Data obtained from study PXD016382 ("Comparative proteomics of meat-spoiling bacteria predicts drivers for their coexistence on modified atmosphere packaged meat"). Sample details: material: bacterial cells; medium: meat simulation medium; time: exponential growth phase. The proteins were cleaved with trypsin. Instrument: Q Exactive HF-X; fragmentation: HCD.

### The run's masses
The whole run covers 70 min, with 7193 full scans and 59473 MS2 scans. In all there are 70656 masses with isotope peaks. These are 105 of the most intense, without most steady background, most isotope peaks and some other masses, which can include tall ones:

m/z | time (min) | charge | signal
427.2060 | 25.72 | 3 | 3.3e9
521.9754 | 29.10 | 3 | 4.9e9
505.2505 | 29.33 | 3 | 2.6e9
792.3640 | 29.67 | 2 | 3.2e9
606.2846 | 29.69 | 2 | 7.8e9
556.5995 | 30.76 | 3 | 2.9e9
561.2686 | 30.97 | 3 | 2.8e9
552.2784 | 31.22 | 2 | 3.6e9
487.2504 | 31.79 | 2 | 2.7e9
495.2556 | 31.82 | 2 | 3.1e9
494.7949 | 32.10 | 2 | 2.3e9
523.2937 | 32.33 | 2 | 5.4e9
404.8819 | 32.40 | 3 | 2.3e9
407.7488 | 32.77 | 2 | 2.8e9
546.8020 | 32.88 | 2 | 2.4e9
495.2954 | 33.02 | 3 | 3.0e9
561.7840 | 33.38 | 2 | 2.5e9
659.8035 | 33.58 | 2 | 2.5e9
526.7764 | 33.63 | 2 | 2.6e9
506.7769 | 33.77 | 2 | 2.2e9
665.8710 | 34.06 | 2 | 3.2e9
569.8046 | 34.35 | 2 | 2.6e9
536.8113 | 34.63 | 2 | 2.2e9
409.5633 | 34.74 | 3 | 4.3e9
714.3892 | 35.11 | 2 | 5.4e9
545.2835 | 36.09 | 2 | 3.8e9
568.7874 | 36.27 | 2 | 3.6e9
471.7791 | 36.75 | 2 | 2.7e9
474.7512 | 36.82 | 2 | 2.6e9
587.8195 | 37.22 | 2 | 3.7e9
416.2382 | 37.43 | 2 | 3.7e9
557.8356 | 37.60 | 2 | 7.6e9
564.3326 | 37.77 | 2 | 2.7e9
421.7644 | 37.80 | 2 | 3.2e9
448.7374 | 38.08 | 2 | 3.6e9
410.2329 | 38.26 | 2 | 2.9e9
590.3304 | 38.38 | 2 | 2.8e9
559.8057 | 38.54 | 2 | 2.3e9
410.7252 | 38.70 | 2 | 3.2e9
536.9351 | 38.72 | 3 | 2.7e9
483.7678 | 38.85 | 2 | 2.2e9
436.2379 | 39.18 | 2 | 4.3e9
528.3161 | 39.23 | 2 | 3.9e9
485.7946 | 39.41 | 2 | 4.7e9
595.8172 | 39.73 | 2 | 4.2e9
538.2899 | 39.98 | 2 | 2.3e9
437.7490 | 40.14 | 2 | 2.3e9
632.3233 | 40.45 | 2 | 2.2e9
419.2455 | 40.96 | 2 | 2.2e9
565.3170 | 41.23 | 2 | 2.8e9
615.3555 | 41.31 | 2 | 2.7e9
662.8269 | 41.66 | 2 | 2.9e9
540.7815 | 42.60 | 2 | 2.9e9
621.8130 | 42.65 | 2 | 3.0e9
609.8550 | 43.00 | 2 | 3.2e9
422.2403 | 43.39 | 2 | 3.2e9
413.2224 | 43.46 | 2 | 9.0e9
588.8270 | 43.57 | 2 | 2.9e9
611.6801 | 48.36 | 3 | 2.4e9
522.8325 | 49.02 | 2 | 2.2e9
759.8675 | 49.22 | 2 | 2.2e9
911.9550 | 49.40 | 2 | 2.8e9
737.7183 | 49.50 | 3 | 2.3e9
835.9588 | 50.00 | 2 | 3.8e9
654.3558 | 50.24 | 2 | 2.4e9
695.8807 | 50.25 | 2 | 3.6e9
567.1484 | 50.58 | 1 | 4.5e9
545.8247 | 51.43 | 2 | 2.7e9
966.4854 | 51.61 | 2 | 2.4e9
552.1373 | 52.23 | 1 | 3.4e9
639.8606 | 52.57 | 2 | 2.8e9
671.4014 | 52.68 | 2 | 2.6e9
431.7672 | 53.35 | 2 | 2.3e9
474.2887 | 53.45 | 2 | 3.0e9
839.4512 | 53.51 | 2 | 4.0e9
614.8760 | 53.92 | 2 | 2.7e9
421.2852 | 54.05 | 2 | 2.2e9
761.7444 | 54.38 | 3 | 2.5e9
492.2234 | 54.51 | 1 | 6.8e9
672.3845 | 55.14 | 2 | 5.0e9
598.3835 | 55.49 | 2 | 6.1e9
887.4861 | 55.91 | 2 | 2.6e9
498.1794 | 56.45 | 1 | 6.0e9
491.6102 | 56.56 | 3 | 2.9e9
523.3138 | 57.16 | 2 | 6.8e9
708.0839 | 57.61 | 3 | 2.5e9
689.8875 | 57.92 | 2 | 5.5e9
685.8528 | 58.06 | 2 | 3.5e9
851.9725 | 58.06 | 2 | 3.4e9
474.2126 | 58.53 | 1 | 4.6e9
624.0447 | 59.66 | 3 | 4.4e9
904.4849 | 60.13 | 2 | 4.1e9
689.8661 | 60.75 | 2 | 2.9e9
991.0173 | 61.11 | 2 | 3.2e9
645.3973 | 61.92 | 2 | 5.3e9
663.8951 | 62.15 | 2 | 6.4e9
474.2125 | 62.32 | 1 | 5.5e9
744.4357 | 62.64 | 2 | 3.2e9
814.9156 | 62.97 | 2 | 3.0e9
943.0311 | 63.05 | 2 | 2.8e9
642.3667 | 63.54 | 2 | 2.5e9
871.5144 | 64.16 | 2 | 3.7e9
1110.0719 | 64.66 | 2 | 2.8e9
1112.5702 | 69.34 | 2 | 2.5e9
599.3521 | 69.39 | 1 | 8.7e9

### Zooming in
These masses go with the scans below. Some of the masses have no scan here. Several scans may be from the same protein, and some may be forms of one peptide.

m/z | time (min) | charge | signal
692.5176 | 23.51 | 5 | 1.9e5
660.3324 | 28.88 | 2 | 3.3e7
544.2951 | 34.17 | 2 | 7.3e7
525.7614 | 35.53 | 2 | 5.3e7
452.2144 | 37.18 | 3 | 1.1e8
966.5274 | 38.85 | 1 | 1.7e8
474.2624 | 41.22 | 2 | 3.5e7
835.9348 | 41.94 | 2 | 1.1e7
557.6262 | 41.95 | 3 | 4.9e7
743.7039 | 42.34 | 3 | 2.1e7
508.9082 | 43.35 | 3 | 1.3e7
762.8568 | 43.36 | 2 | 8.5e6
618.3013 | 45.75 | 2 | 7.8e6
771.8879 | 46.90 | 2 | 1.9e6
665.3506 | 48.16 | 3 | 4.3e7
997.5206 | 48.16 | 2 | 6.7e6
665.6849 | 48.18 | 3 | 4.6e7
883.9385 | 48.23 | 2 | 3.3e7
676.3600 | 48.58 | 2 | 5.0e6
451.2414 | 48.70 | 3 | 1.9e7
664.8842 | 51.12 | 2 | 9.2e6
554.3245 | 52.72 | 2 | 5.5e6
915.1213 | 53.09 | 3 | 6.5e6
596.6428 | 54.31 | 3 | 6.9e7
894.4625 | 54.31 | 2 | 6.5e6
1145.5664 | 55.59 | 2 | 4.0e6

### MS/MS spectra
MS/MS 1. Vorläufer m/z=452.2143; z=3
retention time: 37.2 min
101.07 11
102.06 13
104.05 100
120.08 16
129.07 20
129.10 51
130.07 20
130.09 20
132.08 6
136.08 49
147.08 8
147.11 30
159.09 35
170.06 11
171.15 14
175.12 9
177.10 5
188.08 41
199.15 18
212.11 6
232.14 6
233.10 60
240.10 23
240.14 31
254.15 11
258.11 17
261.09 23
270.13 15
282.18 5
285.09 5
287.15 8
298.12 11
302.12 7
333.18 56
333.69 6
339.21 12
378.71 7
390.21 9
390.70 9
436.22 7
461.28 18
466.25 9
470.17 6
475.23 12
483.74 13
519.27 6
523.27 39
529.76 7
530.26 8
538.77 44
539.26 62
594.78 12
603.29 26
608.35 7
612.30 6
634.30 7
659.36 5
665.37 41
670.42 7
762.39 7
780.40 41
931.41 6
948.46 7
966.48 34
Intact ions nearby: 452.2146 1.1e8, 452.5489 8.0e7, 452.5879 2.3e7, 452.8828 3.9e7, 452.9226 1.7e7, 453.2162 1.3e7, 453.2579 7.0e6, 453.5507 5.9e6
Potential peptides: unassigned

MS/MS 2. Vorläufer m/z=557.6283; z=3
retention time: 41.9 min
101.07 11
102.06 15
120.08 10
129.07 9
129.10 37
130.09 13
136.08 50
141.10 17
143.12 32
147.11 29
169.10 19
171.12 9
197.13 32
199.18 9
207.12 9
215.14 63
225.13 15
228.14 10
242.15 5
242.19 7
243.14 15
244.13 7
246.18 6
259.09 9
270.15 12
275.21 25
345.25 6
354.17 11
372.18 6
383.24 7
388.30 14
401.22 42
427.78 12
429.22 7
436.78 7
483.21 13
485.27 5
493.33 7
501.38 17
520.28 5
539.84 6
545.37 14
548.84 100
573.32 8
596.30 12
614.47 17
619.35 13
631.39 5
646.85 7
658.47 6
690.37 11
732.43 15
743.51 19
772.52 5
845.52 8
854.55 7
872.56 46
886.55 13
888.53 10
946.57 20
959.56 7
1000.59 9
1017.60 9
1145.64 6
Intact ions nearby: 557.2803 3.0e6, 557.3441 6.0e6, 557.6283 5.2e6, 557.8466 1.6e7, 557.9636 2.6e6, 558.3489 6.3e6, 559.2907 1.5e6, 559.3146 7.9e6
Potential peptides:
- AGYSFGEASAVDQLKK, 99%
Protein: Alpha/beta hydrolase (CKN69_12070, A0A5F0MCP8)
Ions assigned: 147.11 [y1] | 275.21 [y2] | 388.30 [y3] | 631.39 [y5] | 888.53 [y8] | 959.56 [y9] | 1145.64 [y11] | 573.32 [y11++] | 646.85 [y12++] | 690.37 [y13++] | 129.07 [b2] | 129.10 [y1-H2O] | 130.09 [y1-NH3] | 101.07 [a2] | 102.06 [E immonium] | 120.08 [F immonium] | 136.08 [Y immonium]
Probably mixed in: EIEELLIKK (2+, m/z 557.85): 243.14 [b2] | 372.18 [b3] | 501.38 [y4] | 614.47 [y5] | 743.51 [y6] | 872.56 [y7]

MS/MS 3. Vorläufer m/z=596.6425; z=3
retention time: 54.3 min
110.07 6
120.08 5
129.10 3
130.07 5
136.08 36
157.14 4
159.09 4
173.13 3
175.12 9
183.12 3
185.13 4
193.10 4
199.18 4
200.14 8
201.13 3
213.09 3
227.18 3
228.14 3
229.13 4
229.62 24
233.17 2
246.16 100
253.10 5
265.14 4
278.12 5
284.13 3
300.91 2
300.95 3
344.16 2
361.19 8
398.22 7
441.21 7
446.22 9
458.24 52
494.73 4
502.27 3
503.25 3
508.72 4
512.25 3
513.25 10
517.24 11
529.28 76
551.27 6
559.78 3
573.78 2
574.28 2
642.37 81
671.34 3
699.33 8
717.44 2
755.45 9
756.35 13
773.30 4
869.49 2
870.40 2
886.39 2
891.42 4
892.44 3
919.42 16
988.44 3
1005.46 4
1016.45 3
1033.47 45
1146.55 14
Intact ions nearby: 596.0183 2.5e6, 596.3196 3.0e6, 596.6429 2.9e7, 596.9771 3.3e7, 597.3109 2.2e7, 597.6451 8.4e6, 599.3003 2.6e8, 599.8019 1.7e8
Potential peptides:
- LFHDWGYNILAPDAR, 99%
Protein: Alpha/beta hydrolase (CKN69_12070, A0A5F0MCP8)
Ions assigned: 175.12 [y1] | 246.16 [y2] | 361.19 [y3] | 458.24 [y4] | 229.62 [y4++] | 529.28 [y5] | 265.14 [y5++] | 642.37 [y6] | 755.45 [y7] | 869.49 [y8] | 398.22 [b3] | 513.25 [b4] | 699.33 [b5] | 919.42 [b7] | 1033.47 [b8] | 517.24 [b8++] | 1146.55 [b9] | 573.78 [b9++] | 229.13 [y2-NH3] | 344.16 [y3-NH3] | 441.21 [y4-NH3] | 512.25 [y5-NH3] | 1016.45 [b8-NH3] | 508.72 [b8-NH3++] | 233.17 [a2] | 671.34 [a5] | 157.14 [internal-LA-CO] | 185.13 [internal-LA] | 199.18 [internal-IL-CO] | 200.14 [internal-NI-CO] | 213.09 [internal-PD] | 227.18 [internal-IL] | 228.14 [internal-NI] | 253.10 [internal-HD] | 278.12 [internal-YN] | 284.13 [internal-APD] | 110.07 [H immonium] | 120.08 [F immonium] | 136.08 [Y immonium] | 159.09 [W immonium] | 574.28 [b9++ isotope]

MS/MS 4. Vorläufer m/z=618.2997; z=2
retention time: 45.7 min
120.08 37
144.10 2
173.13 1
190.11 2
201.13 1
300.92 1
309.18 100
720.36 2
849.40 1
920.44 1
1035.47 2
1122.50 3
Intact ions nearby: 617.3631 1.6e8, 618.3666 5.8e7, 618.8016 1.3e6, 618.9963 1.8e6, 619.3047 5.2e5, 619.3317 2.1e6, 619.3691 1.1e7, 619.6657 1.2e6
Potential peptides:
- ISDAEWEVMR, 90%
Protein: CopY/TcrY family copper transport repressor (CKN69_07670, A0A2R8A0A6)
Ions assigned: 720.36 [y5] | 849.40 [y6] | 920.44 [y7] | 1035.47 [y8] | 1122.50 [y9] | 201.13 [b2] | 173.13 [a2]

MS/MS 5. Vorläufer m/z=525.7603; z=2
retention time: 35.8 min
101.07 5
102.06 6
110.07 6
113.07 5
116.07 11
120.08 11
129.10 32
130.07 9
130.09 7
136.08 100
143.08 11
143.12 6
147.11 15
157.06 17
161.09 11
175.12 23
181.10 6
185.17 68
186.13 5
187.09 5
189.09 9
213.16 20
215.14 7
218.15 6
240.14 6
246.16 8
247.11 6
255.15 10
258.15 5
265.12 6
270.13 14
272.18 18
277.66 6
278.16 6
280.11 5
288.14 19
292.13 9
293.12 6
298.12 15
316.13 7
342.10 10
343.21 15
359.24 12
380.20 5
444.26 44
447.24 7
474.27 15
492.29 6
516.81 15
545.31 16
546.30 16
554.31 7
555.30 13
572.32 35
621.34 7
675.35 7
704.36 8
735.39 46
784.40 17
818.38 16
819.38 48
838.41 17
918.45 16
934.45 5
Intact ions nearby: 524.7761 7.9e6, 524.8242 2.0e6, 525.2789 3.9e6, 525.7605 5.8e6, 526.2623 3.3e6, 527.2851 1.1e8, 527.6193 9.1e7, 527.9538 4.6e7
Potential peptides:
- EWYQTAPR, 99%
Protein: Alpha/beta hydrolase (CKN69_12070, A0A5F0MCP8)
Ions assigned: 175.12 [y1] | 272.18 [y2] | 343.21 [y3] | 444.26 [y4] | 572.32 [y5] | 735.39 [y6] | 316.13 [b2] | 255.15 [y2-NH3] | 554.31 [y5-H2O] | 555.30 [y5-NH3] | 277.66 [y5-H2O++] | 298.12 [b2-H2O] | 102.06 [a1] | 288.14 [a2] | 101.07 [Q immonium] | 136.08 [Y immonium]
Probably mixed in: LVYEVGTNR (2+, m/z 525.79): 213.16 [b2] | 447.24 [y4] | 546.30 [y5] | 675.35 [y6] | 838.41 [y7]

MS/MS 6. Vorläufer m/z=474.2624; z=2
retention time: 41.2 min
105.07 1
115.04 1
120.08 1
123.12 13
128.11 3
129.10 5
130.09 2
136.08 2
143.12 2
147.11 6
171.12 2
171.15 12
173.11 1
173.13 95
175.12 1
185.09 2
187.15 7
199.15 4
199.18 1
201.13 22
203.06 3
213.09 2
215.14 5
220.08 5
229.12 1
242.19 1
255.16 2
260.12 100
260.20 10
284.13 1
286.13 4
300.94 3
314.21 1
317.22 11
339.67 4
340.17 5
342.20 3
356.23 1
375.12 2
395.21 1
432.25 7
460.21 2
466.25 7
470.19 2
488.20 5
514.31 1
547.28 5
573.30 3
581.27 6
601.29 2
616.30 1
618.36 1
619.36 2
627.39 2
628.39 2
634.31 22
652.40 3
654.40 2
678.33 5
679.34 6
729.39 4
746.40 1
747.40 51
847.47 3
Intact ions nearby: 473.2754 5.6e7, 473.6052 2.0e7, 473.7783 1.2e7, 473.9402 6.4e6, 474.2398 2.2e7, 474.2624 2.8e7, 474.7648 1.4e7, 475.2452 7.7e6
Potential peptides:
- SILSDDGLK, 98%
Protein: Alpha/beta hydrolase (CKN69_12070, A0A5F0MCP8)
Ions assigned: 147.11 [y1] | 260.20 [y2] | 317.22 [y3] | 432.25 [y4] | 547.28 [y5] | 634.31 [y6] | 747.40 [y7] | 201.13 [b2] | 314.21 [b3] | 129.10 [y1-H2O] | 130.09 [y1-NH3] | 242.19 [y2-H2O] | 616.30 [y6-H2O] | 729.39 [y7-H2O] | 173.13 [a2] | 143.12 [internal-GL-CO] | 171.12 [internal-GL] | 375.12 [internal-SDDG]

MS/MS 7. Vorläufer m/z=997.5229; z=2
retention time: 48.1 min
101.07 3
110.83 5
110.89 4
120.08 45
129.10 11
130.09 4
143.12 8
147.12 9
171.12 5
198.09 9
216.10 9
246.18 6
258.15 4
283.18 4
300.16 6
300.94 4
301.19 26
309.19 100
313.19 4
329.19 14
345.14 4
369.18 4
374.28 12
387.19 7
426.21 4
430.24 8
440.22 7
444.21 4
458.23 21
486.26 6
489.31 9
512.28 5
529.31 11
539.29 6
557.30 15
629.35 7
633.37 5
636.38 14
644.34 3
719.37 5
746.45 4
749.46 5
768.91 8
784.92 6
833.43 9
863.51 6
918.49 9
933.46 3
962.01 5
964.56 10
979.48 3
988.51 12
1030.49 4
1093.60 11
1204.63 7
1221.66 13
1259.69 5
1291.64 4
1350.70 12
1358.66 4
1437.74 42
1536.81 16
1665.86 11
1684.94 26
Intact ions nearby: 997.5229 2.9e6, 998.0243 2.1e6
Potential peptides:
- ASGIEVSEQETNIFDKVK, 99%
Protein: Chaperone protein DnaJ (dnaJ, A0A2R7ZZS2)
Ions assigned: 147.12 [y1] | 246.18 [y2] | 374.28 [y3] | 489.31 [y4] | 636.38 [y5] | 749.46 [y6] | 863.51 [y7] | 964.56 [y8] | 1093.60 [y9] | 1221.66 [y10] | 1350.70 [y11] | 1437.74 [y12] | 719.37 [y12++] | 1536.81 [y13] | 768.91 [y13++] | 1665.86 [y14] | 833.43 [y14++] | 918.49 [y16++] | 962.01 [y17++] | 216.10 [b3] | 329.19 [b4] | 458.23 [b5] | 557.30 [b6] | 644.34 [b7] | 1030.49 [b10] | 1358.66 [b13] | 129.10 [y1-H2O] | 130.09 [y1-NH3] | 1204.63 [y10-NH3] | 198.09 [b3-H2O] | 440.22 [b5-H2O] | 539.29 [b6-H2O] | 301.19 [a4] | 430.24 [a5] | 529.31 [a6] | 988.51 [p-H2O++] | 143.12 [internal-GI-CO] | 171.12 [internal-GI] | 258.15 [internal-SGI] | 300.16 [internal-GIE] | 345.14 [internal-SEQ] | 387.19 [internal-SGIE] | 444.21 [internal-VSEQ] | 101.07 [Q immonium] | 120.08 [F immonium]

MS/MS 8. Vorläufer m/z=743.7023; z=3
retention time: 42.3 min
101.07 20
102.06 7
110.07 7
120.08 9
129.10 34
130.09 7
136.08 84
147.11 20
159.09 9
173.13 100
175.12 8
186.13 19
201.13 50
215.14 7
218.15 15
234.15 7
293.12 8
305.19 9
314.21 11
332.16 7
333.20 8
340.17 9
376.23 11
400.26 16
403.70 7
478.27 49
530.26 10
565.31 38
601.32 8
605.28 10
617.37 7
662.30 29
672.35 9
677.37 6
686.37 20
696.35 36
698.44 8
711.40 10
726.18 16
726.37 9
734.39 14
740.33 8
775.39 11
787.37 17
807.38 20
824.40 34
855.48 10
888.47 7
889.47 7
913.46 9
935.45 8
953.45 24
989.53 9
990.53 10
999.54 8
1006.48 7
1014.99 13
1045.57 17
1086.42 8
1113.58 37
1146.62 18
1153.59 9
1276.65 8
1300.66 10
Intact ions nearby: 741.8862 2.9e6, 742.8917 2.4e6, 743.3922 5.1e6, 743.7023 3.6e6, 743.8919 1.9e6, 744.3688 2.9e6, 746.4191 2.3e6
Potential peptides:
- TVILAHGYSGNYEQMSPYAK, 99%
Protein: Alpha/beta hydrolase (CKN69_12070, A0A5F0MCP8)
Ions assigned: 147.11 [y1] | 218.15 [y2] | 478.27 [y4] | 565.31 [y5] | 696.35 [y6] | 824.40 [y7] | 953.45 [y8] | 1014.99 [y18++] | 201.13 [b2] | 314.21 [b3] | 855.48 [b8] | 999.54 [b10] | 1113.58 [b11] | 1276.65 [b12] | 1006.48 [b18++] | 129.10 [y1-H2O] | 130.09 [y1-NH3] | 340.17 [y6-NH3++] | 807.38 [y7-NH3] | 403.70 [y7-H2O++] | 935.45 [y8-H2O] | 173.13 [a2] | 293.12 [internal-YE] | 332.16 [internal-PYA] | 101.07 [Q immonium] | 102.06 [E immonium] | 110.07 [H immonium] | 136.08 [Y immonium]

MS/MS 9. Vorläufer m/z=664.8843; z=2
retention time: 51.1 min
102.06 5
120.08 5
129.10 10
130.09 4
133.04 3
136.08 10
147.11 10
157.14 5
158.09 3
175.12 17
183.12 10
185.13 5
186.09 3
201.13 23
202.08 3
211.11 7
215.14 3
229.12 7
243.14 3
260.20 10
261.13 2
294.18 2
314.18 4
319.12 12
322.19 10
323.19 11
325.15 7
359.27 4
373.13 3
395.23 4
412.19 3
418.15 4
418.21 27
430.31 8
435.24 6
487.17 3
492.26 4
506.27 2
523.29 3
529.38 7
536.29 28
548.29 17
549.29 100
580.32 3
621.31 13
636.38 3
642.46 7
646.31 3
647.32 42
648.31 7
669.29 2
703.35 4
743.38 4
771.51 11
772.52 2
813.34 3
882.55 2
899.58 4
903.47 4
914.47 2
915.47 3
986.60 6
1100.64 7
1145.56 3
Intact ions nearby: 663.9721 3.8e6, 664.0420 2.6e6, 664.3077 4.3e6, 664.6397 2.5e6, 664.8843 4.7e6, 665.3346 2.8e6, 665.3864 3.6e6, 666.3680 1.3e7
Potential peptides:
- EVNSQEIVAVLK, 99%
Protein: CopY/TcrY family copper transport repressor (CKN69_07670, A0A2R8A0A6)
Ions assigned: 147.11 [y1] | 260.20 [y2] | 359.27 [y3] | 430.31 [y4] | 529.38 [y5] | 642.46 [y6] | 771.51 [y7] | 986.60 [y9] | 1100.64 [y10] | 229.12 [b2] | 129.10 [y1-H2O] | 130.09 [y1-NH3] | 211.11 [b2-H2O] | 325.15 [b3-H2O] | 412.19 [b4-H2O] | 669.29 [b6-H2O] | 102.06 [a1] | 201.13 [a2]

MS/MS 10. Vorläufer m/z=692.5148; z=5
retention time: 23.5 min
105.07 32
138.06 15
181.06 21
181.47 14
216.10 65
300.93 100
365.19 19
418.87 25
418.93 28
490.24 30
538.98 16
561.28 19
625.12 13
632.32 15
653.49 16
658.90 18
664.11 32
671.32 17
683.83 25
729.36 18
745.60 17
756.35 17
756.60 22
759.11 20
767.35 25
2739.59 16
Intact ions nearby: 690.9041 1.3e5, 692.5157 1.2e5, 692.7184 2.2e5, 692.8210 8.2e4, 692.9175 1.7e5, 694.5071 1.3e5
Potential peptides: unassigned

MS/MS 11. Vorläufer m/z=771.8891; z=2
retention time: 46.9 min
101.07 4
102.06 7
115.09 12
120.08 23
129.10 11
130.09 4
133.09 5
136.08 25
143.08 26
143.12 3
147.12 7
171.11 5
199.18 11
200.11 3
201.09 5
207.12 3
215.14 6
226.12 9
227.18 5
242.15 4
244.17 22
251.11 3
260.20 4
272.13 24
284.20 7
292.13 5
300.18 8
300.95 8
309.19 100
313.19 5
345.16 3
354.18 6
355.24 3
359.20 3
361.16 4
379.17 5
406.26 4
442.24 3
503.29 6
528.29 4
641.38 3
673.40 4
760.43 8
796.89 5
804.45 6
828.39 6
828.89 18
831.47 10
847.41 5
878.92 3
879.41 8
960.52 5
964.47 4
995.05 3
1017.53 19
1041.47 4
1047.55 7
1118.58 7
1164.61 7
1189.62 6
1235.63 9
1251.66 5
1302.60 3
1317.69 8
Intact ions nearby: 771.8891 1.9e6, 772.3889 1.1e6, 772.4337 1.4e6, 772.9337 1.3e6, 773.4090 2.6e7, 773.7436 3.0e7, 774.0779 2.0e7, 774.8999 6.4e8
Against scan 2, the neutral mass is about 128.10 Da lighter. Recurring here: that scan's y1. Moved by the same mass: scan 2's y3 to 260.20 (y2 here), y5 to 503.29 (y4 here), y8 to 760.43 (y7 here), y9 to 831.47 (y8 here), y11 to 1017.53 (y10 here).
Potential peptides:
- AGYSFGEASAVDQLK, 99%
Protein: Alpha/beta hydrolase (CKN69_12070, A0A5F0MCP8)
Ions assigned: 147.12 [y1] | 260.20 [y2] | 503.29 [y4] | 673.40 [y6] | 760.43 [y7] | 831.47 [y8] | 960.52 [y9] | 1017.53 [y10] | 1164.61 [y11] | 292.13 [b3] | 379.17 [b4] | 129.10 [y1-H2O] | 130.09 [y1-NH3] | 361.16 [b4-H2O] | 101.07 [a2] | 102.06 [E immonium] | 120.08 [F immonium] | 136.08 [Y immonium]
Probably mixed in: ILGAAADQGASLSEIK (2+, m/z 772.43): 227.18 [b2] | 284.20 [b3] | 355.24 [b4] | 804.45 [y8] | 1047.55 [y10] | 1118.58 [y11] | 1189.62 [y12] | 1317.69 [y14]

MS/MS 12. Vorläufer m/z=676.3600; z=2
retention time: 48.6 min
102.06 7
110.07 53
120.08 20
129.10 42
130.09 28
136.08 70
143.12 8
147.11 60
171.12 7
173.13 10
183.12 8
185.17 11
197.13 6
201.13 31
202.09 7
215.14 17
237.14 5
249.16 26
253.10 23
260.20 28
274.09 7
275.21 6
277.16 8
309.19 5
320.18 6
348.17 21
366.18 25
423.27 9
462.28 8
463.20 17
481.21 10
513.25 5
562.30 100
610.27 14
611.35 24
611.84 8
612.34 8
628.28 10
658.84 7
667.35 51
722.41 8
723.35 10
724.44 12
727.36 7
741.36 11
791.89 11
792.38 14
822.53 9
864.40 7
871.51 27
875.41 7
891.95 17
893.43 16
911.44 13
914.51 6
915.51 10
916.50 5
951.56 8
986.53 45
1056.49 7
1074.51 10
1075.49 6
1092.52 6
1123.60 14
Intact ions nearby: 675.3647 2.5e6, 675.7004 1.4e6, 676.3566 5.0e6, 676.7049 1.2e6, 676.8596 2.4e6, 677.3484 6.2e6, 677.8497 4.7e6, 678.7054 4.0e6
Potential peptides:
- EVHDFISTYIK, 99%
Protein: Alpha/beta hydrolase (CKN69_12070, A0A5F0MCP8)
Ions assigned: 147.11 [y1] | 260.20 [y2] | 423.27 [y3] | 611.35 [y5] | 871.51 [y7] | 986.53 [y8] | 1123.60 [y9] | 562.30 [y9++] | 611.84 [y10++] | 366.18 [b3] | 481.21 [b4] | 628.28 [b5] | 741.36 [b6] | 1092.52 [b9] | 129.10 [y1-H2O] | 130.09 [y1-NH3] | 348.17 [b3-H2O] | 463.20 [b4-H2O] | 610.27 [b5-H2O] | 723.35 [b6-H2O] | 911.44 [b8-H2O] | 1074.51 [b9-H2O] | 102.06 [a1] | 201.13 [a2] | 667.35 [p-H2O++] | 237.14 [internal-VH] | 249.16 [internal-YI-CO] | 253.10 [internal-HD] | 277.16 [internal-YI] | 513.25 [internal-HDFI] | 110.07 [H immonium] | 120.08 [F immonium] | 136.08 [Y immonium] | 612.34 [y10++ isotope]

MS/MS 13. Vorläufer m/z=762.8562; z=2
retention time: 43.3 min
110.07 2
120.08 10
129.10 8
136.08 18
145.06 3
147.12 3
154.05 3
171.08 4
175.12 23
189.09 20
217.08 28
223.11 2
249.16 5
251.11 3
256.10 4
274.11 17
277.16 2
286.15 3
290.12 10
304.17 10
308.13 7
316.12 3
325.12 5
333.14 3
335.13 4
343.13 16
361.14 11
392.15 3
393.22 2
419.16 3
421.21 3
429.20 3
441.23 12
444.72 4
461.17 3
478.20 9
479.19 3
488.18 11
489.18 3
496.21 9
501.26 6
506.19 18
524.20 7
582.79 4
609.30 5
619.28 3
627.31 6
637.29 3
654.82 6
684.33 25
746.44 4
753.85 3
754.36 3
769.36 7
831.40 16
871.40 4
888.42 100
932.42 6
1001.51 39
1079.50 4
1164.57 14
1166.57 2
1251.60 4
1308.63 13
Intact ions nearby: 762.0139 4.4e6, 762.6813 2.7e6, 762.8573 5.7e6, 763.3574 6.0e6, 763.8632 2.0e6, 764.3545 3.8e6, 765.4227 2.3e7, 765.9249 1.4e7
Potential peptides:
- SEGSYIGFGWHER, 99%
Protein: Alpha/beta hydrolase (CKN69_12070, A0A5F0MCP8)
Ions assigned: 175.12 [y1] | 304.17 [y2] | 441.23 [y3] | 627.31 [y4] | 684.33 [y5] | 831.40 [y6] | 888.42 [y7] | 444.72 [y7++] | 1001.51 [y8] | 501.26 [y8++] | 1164.57 [y9] | 582.79 [y9++] | 1251.60 [y10] | 1308.63 [y11] | 654.82 [y11++] | 217.08 [b2] | 274.11 [b3] | 361.14 [b4] | 524.20 [b5] | 637.29 [b6] | 609.30 [y4-H2O] | 871.40 [y7-NH3] | 256.10 [b3-H2O] | 343.13 [b4-H2O] | 506.19 [b5-H2O] | 619.28 [b6-H2O] | 189.09 [a2] | 333.14 [a4] | 496.21 [a5] | 753.85 [p-H2O++] | 145.06 [internal-GS] | 223.11 [internal-SY-CO] | 249.16 [internal-YI-CO] | 251.11 [internal-SY] | 277.16 [internal-YI] | 290.12 [internal-GSY-H2O] | 308.13 [internal-GSY] | 421.21 [internal-GSYI] | 110.07 [H immonium] | 120.08 [F immonium] | 136.08 [Y immonium] | 754.36 [p-H2O++ isotope]

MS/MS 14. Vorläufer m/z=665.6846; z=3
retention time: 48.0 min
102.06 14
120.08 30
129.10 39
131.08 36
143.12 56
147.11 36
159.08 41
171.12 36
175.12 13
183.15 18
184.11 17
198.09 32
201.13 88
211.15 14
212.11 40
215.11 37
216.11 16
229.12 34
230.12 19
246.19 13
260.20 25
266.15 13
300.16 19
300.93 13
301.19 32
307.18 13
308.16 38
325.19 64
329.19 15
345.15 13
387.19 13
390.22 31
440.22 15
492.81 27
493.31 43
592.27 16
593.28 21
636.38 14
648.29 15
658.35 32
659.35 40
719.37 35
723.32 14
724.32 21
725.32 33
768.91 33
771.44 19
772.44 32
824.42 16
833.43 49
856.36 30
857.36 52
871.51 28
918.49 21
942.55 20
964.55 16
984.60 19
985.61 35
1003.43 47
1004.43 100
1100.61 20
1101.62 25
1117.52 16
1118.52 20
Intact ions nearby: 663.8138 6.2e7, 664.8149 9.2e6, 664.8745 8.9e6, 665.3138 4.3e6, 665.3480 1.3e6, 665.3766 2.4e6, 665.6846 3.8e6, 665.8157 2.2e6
Potential peptides:
- ASGIEVSEQETNIFDKVK via the M+1 peak, 90%
Protein: Chaperone protein DnaJ (dnaJ, A0A2R7ZZS2)
Ions assigned: 147.11 [y1] | 246.19 [y2] | 636.38 [y5] | 964.55 [y8] | 719.37 [y12++] | 768.91 [y13++] | 833.43 [y14++] | 918.49 [y16++] | 159.08 [b2] | 329.19 [b4] | 129.10 [y1-H2O] | 824.42 [y14-H2O++] | 198.09 [b3-H2O] | 440.22 [b5-H2O] | 131.08 [a2] | 301.19 [a4] | 659.35 [p-H2O+++] | 300.16 [internal-GIE] | 387.19 [internal-SGIE] | 102.06 [E immonium] | 120.08 [F immonium]

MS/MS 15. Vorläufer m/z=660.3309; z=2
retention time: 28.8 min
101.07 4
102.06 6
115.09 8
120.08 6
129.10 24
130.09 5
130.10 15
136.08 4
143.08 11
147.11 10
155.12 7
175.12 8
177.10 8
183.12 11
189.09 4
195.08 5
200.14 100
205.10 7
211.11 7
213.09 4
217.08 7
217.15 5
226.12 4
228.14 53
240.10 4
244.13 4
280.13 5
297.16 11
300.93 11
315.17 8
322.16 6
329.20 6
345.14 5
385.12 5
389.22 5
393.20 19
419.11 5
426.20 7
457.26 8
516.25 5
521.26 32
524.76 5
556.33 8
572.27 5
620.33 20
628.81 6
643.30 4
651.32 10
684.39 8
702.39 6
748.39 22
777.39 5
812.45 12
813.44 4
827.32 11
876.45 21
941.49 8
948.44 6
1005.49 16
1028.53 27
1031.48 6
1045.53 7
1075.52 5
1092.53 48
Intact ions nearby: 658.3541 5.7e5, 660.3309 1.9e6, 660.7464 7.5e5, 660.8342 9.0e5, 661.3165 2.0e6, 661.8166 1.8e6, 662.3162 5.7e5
Potential peptides:
- NLSEQQVQAM(+15.99)R, 99%
Protein: Chaperone protein DnaJ (dnaJ, A0A2R7ZZS2)
Ions assigned: 175.12 [y1] | 322.16 [y2] | 393.20 [y3] | 521.26 [y4] | 620.33 [y5] | 748.39 [y6] | 876.45 [y7] | 1005.49 [y8] | 1092.53 [y9] | 228.14 [b2] | 315.17 [b3] | 572.27 [b5] | 329.20 [y3-CH4SO] | 457.26 [y4-CH4SO] | 556.33 [y5-CH4SO] | 684.39 [y6-CH4SO] | 812.45 [y7-CH4SO] | 941.49 [y8-CH4SO] | 1028.53 [y9-CH4SO] | 211.11 [b2-NH3] | 297.16 [b3-H2O] | 426.20 [b4-H2O] | 200.14 [a2] | 651.32 [p-H2O++] | 189.09 [internal-SE-CO] | 217.08 [internal-SE] | 345.14 [internal-SEQ] | 101.07 [Q immonium] | 102.06 [E immonium]

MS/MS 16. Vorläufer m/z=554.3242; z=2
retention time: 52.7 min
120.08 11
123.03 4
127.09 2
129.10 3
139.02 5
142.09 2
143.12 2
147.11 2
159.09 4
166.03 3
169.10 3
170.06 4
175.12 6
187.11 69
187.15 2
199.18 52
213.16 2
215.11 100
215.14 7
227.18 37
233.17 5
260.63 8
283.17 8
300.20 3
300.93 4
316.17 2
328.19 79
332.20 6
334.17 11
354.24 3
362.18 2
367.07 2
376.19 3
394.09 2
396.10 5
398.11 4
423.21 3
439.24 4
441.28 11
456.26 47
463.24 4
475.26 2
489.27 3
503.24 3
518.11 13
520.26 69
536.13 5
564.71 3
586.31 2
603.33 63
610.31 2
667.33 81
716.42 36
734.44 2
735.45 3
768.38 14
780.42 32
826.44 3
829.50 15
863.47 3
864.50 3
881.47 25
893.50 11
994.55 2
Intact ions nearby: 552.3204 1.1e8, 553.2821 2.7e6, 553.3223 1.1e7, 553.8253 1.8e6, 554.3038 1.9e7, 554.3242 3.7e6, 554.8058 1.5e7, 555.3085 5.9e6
Potential peptides:
- IILTGFMGAGK, 99%
Protein: Shikimate kinase (aroK, A0AAW8R6F5)
Ions assigned: 147.11 [y1] | 332.20 [y4] | 463.24 [y5] | 610.31 [y6] | 667.33 [y7] | 334.17 [y7++] | 768.38 [y8] | 881.47 [y9] | 994.55 [y10] | 227.18 [b2] | 129.10 [y1-H2O] | 187.11 [y2-NH3] | 489.27 [y10-NH3++] | 199.18 [a2] | 120.08 [F immonium]
Probably mixed in: DVLLFPTM(+15.99)R (2+, m/z 554.30): 175.12 [y1] | 215.11 [b2] | 328.19 [b3] | 423.21 [y3] | 441.28 [b4] | 520.26 [y4] | 780.42 [y6] | 893.50 [y7]

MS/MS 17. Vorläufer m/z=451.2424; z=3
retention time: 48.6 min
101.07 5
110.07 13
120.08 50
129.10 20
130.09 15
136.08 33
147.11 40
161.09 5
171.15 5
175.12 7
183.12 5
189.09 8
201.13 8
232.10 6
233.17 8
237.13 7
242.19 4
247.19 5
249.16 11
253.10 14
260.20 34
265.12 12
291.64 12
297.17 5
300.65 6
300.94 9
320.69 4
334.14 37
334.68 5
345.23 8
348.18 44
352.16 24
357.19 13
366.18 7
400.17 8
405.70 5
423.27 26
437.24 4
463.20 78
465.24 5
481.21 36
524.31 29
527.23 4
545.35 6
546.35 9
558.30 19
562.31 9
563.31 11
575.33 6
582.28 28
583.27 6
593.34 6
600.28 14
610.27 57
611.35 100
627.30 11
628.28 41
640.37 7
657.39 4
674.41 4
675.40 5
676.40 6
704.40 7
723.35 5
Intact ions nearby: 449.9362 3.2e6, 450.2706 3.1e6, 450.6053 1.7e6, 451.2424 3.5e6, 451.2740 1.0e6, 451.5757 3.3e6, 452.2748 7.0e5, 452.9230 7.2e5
Same neutral mass as scan 12, at another charge and at about the same time. Recurring here: scan 12's b3, b4, b5, y1, y2, y3, y5 and y9++.
Potential peptides:
- EVHDFISTYIK, 99%
Protein: Alpha/beta hydrolase (CKN69_12070, A0A5F0MCP8)
Ions assigned: 147.11 [y1] | 260.20 [y2] | 423.27 [y3] | 524.31 [y4] | 611.35 [y5] | 562.31 [y9++] | 366.18 [b3] | 481.21 [b4] | 628.28 [b5] | 129.10 [y1-H2O] | 130.09 [y1-NH3] | 242.19 [y2-H2O] | 593.34 [y5-H2O] | 297.17 [y5-H2O++] | 463.20 [b4-H2O] | 232.10 [b4-H2O++] | 610.27 [b5-H2O] | 723.35 [b6-H2O] | 405.70 [b7-H2O++] | 201.13 [a2] | 600.28 [a5] | 161.09 [internal-ST-CO] | 189.09 [internal-ST] | 237.13 [internal-TY-CO] | 253.10 [internal-HD] | 265.12 [internal-TY] | 334.14 [internal-STY-H2O] | 352.16 [internal-STY] | 400.17 [internal-HDF] | 465.24 [internal-ISTY] | 110.07 [H immonium] | 120.08 [F immonium] | 136.08 [Y immonium]

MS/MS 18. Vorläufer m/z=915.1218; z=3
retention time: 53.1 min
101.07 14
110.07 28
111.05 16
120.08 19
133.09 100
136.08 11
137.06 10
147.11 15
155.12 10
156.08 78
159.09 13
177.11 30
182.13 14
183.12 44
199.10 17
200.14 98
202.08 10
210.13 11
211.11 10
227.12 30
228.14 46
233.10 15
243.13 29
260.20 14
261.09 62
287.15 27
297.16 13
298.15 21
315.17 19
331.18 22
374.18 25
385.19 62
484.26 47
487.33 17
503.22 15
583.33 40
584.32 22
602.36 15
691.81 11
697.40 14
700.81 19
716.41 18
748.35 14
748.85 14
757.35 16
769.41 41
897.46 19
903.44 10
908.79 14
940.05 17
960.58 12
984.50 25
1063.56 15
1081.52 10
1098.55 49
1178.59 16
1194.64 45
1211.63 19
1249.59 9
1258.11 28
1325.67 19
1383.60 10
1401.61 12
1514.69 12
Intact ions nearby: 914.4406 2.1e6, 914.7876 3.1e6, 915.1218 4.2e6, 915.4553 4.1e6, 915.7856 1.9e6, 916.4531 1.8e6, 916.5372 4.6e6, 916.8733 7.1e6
Potential peptides: unknown

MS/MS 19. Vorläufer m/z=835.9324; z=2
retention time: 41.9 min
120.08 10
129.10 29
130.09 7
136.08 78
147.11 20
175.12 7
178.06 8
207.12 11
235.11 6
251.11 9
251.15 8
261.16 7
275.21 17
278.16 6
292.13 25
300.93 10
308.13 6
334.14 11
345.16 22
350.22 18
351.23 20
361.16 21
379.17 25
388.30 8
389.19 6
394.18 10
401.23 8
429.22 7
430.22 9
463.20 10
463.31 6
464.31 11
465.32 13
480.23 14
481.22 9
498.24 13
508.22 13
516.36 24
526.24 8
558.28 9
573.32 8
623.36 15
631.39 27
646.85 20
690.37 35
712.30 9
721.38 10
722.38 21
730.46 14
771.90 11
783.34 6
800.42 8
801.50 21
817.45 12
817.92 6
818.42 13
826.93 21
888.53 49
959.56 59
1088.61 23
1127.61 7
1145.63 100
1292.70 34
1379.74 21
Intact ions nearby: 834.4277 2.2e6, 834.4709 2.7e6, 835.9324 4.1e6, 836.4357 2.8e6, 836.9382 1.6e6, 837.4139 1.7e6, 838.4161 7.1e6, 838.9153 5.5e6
The same neutral mass as scan 2, at another charge and at about the same time. Recurring here: scan 2's y3, y5, y8, y9, y11, y11++, y12++ and y13++.
Potential peptides:
- AGYSFGEASAVDQLKK, 99%
Protein: Alpha/beta hydrolase (CKN69_12070, A0A5F0MCP8)
Ions assigned: 147.11 [y1] | 275.21 [y2] | 388.30 [y3] | 516.36 [y4] | 631.39 [y5] | 730.46 [y6] | 801.50 [y7] | 888.53 [y8] | 959.56 [y9] | 1088.61 [y10] | 1145.63 [y11] | 573.32 [y11++] | 1292.70 [y12] | 646.85 [y12++] | 1379.74 [y13] | 690.37 [y13++] | 771.90 [y14++] | 800.42 [y15++] | 292.13 [b3] | 379.17 [b4] | 526.24 [b5] | 712.30 [b7] | 783.34 [b8] | 129.10 [y1-H2O] | 130.09 [y1-NH3] | 1127.61 [y11-H2O] | 361.16 [b4-H2O] | 508.22 [b5-H2O] | 498.24 [a5] | 826.93 [p-H2O++] | 207.12 [internal-SF-CO] | 235.11 [internal-SF] | 251.11 [internal-YS] | 308.13 [internal-GYS] | 334.14 [internal-FGE] | 120.08 [F immonium] | 136.08 [Y immonium]

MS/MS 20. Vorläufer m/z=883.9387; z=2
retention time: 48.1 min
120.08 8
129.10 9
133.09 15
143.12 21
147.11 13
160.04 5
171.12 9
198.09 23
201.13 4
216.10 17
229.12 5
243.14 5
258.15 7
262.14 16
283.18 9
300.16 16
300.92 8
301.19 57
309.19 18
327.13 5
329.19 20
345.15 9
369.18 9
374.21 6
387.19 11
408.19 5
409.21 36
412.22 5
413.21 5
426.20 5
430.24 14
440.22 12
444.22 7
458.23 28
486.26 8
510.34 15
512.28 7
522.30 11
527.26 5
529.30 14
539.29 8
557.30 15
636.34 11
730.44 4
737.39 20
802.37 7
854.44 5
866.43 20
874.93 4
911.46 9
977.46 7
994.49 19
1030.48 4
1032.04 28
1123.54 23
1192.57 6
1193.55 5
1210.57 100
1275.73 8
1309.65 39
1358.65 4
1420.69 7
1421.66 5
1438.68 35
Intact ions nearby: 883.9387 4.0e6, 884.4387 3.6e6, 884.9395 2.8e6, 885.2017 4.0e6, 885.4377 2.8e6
Relative to scan 7, this peptide measures about 227.17 Da lighter. Recurring here: that scan's b3, b4, b5, b6, b10, b13 and y1. Moved by the same mass: scan 7's y4 to 262.14 (y2 here), y5 to 409.21 (y3 here), y6 to 522.30 (y4 here), y7 to 636.34 (y5 here), y8 to 737.39 (y6 here).
Potential peptides:
- ASGIEVSEQETNIFDK, 99%
Protein: Chaperone protein DnaJ (dnaJ, A0A2R7ZZS2)
Ions assigned: 147.11 [y1] | 262.14 [y2] | 409.21 [y3] | 522.30 [y4] | 636.34 [y5] | 737.39 [y6] | 866.43 [y7] | 994.49 [y8] | 1123.54 [y9] | 1210.57 [y10] | 1309.65 [y11] | 1438.68 [y12] | 216.10 [b3] | 329.19 [b4] | 458.23 [b5] | 557.30 [b6] | 1030.48 [b10] | 1358.65 [b13] | 129.10 [y1-H2O] | 977.46 [y8-NH3] | 1192.57 [y10-H2O] | 1193.55 [y10-NH3] | 1420.69 [y12-H2O] | 1421.66 [y12-NH3] | 198.09 [b3-H2O] | 440.22 [b5-H2O] | 539.29 [b6-H2O] | 301.19 [a4] | 430.24 [a5] | 529.30 [a6] | 874.93 [p-H2O++] | 143.12 [internal-GI-CO] | 171.12 [internal-GI] | 201.13 [internal-EV-CO] | 229.12 [internal-EV] | 243.14 [internal-IE] | 258.15 [internal-SGI] | 300.16 [internal-GIE] | 327.13 [internal-SEQ-H2O] | 345.15 [internal-SEQ] | 387.19 [internal-SGIE] | 444.22 [internal-VSEQ] | 120.08 [F immonium]

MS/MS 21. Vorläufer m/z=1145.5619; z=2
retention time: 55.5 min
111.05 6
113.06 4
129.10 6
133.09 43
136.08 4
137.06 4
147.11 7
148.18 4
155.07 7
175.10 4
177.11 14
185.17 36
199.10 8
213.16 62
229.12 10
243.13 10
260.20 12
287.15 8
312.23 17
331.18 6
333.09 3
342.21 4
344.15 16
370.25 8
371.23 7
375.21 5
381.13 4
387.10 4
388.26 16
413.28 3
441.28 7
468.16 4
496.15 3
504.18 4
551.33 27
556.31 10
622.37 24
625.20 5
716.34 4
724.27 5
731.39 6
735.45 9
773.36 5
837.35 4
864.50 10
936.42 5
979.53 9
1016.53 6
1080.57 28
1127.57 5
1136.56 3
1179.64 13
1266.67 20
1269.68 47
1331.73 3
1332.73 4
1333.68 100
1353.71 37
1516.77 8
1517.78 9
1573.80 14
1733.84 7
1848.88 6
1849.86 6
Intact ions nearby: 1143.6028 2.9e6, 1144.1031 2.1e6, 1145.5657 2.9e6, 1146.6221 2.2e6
Potential peptides:
- VIVEDC(+57.02)GYSSVTDELAYQLK via the M+1 peak, 99%
Protein: Alpha/beta hydrolase (CKN69_12070, A0A5F0MCP8)
Ions assigned: 147.11 [y1] | 260.20 [y2] | 388.26 [y3] | 551.33 [y4] | 622.37 [y5] | 735.45 [y6] | 864.50 [y7] | 979.53 [y8] | 1080.57 [y9] | 1179.64 [y10] | 1266.67 [y11] | 1353.71 [y12] | 1516.77 [y13] | 1573.80 [y14] | 1733.84 [y15] | 213.16 [b2] | 312.23 [b3] | 441.28 [b4] | 556.31 [b5] | 716.34 [b6] | 773.36 [b7] | 936.42 [b8] | 129.10 [y1-H2O] | 370.25 [y3-H2O] | 371.23 [y3-NH3] | 185.17 [a2] | 413.28 [a4] | 1136.56 [p-NH3++] | 229.12 [internal-VE] | 333.09 [internal-DC(+57.02)G] | 342.21 [internal-IVE] | 344.15 [internal-VED] | 381.13 [internal-C(+57.02)GY] | 468.16 [internal-C(+57.02)GYS] | 496.15 [internal-DC(+57.02)GY] | 504.18 [internal-VEDC(+57.02)] | 136.08 [Y immonium] | 1517.78 [y13 isotope]

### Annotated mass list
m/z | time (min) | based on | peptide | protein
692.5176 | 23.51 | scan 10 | not assigned | -
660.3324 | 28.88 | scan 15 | NLSEQQVQAM(+15.99)R | dnaJ
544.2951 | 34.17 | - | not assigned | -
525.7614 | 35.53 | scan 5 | EWYQTAPR | Alpha/beta hydrolase (A0A5F0MCP8)
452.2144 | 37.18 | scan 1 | not assigned | -
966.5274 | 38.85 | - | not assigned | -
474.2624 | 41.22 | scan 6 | SILSDDGLK | Alpha/beta hydrolase (A0A5F0MCP8)
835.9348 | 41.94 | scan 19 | AGYSFGEASAVDQLKK | Alpha/beta hydrolase (A0A5F0MCP8)
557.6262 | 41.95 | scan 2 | AGYSFGEASAVDQLKK | Alpha/beta hydrolase (A0A5F0MCP8)
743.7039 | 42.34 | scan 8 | TVILAHGYSGNYEQMSPYAK | Alpha/beta hydrolase (A0A5F0MCP8)
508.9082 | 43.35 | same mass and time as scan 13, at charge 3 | SEGSYIGFGWHER | Alpha/beta hydrolase (A0A5F0MCP8)
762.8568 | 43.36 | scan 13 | SEGSYIGFGWHER | Alpha/beta hydrolase (A0A5F0MCP8)
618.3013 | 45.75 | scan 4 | ISDAEWEVMR | CopY/TcrY family copper transport repressor (A0A2R8A0A6)
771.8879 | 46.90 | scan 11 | AGYSFGEASAVDQLK | Alpha/beta hydrolase (A0A5F0MCP8)
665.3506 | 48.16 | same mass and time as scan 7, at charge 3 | ASGIEVSEQETNIFDKVK | dnaJ
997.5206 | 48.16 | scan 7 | ASGIEVSEQETNIFDKVK | dnaJ
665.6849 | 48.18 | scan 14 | ASGIEVSEQETNIFDKVK via the M+1 peak | dnaJ
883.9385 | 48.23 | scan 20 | ASGIEVSEQETNIFDK | dnaJ
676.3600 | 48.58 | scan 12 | EVHDFISTYIK | Alpha/beta hydrolase (A0A5F0MCP8)
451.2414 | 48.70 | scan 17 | EVHDFISTYIK | Alpha/beta hydrolase (A0A5F0MCP8)
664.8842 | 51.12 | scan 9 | EVNSQEIVAVLK | CopY/TcrY family copper transport repressor (A0A2R8A0A6)
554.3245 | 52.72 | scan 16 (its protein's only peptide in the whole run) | IILTGFMGAGK | aroK (rests on one peptide)
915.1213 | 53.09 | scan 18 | not assigned | -
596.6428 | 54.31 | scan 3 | LFHDWGYNILAPDAR | Alpha/beta hydrolase (A0A5F0MCP8)
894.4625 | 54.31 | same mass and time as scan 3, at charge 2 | LFHDWGYNILAPDAR | Alpha/beta hydrolase (A0A5F0MCP8)
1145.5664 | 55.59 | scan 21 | VIVEDC(+57.02)GYSSVTDELAYQLK via the M+1 peak | Alpha/beta hydrolase (A0A5F0MCP8)

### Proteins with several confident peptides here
- Scans 2, 3, 5, 6, 8, 11, 12, 13, 17, 19 and 21: 9 peptides of Alpha/beta hydrolase (CKN69_12070, A0A5F0MCP8). These scans cover residues 55-62, 66-74, 89-123, 128-140, 186-205, 227-242 and 298-308 of its 308 residues.
- Scans 4 and 9: 2 peptides of CopY/TcrY family copper transport repressor (CKN69_07670, A0A2R8A0A6). These scans cover residues 9-18 and 25-36 of its 146 residues.
- Scans 7, 14, 15 and 20: 3 peptides of Chaperone protein DnaJ (dnaJ, A0A2R7ZZS2). These scans cover residues 347-357 and 362-379 of its 391 residues.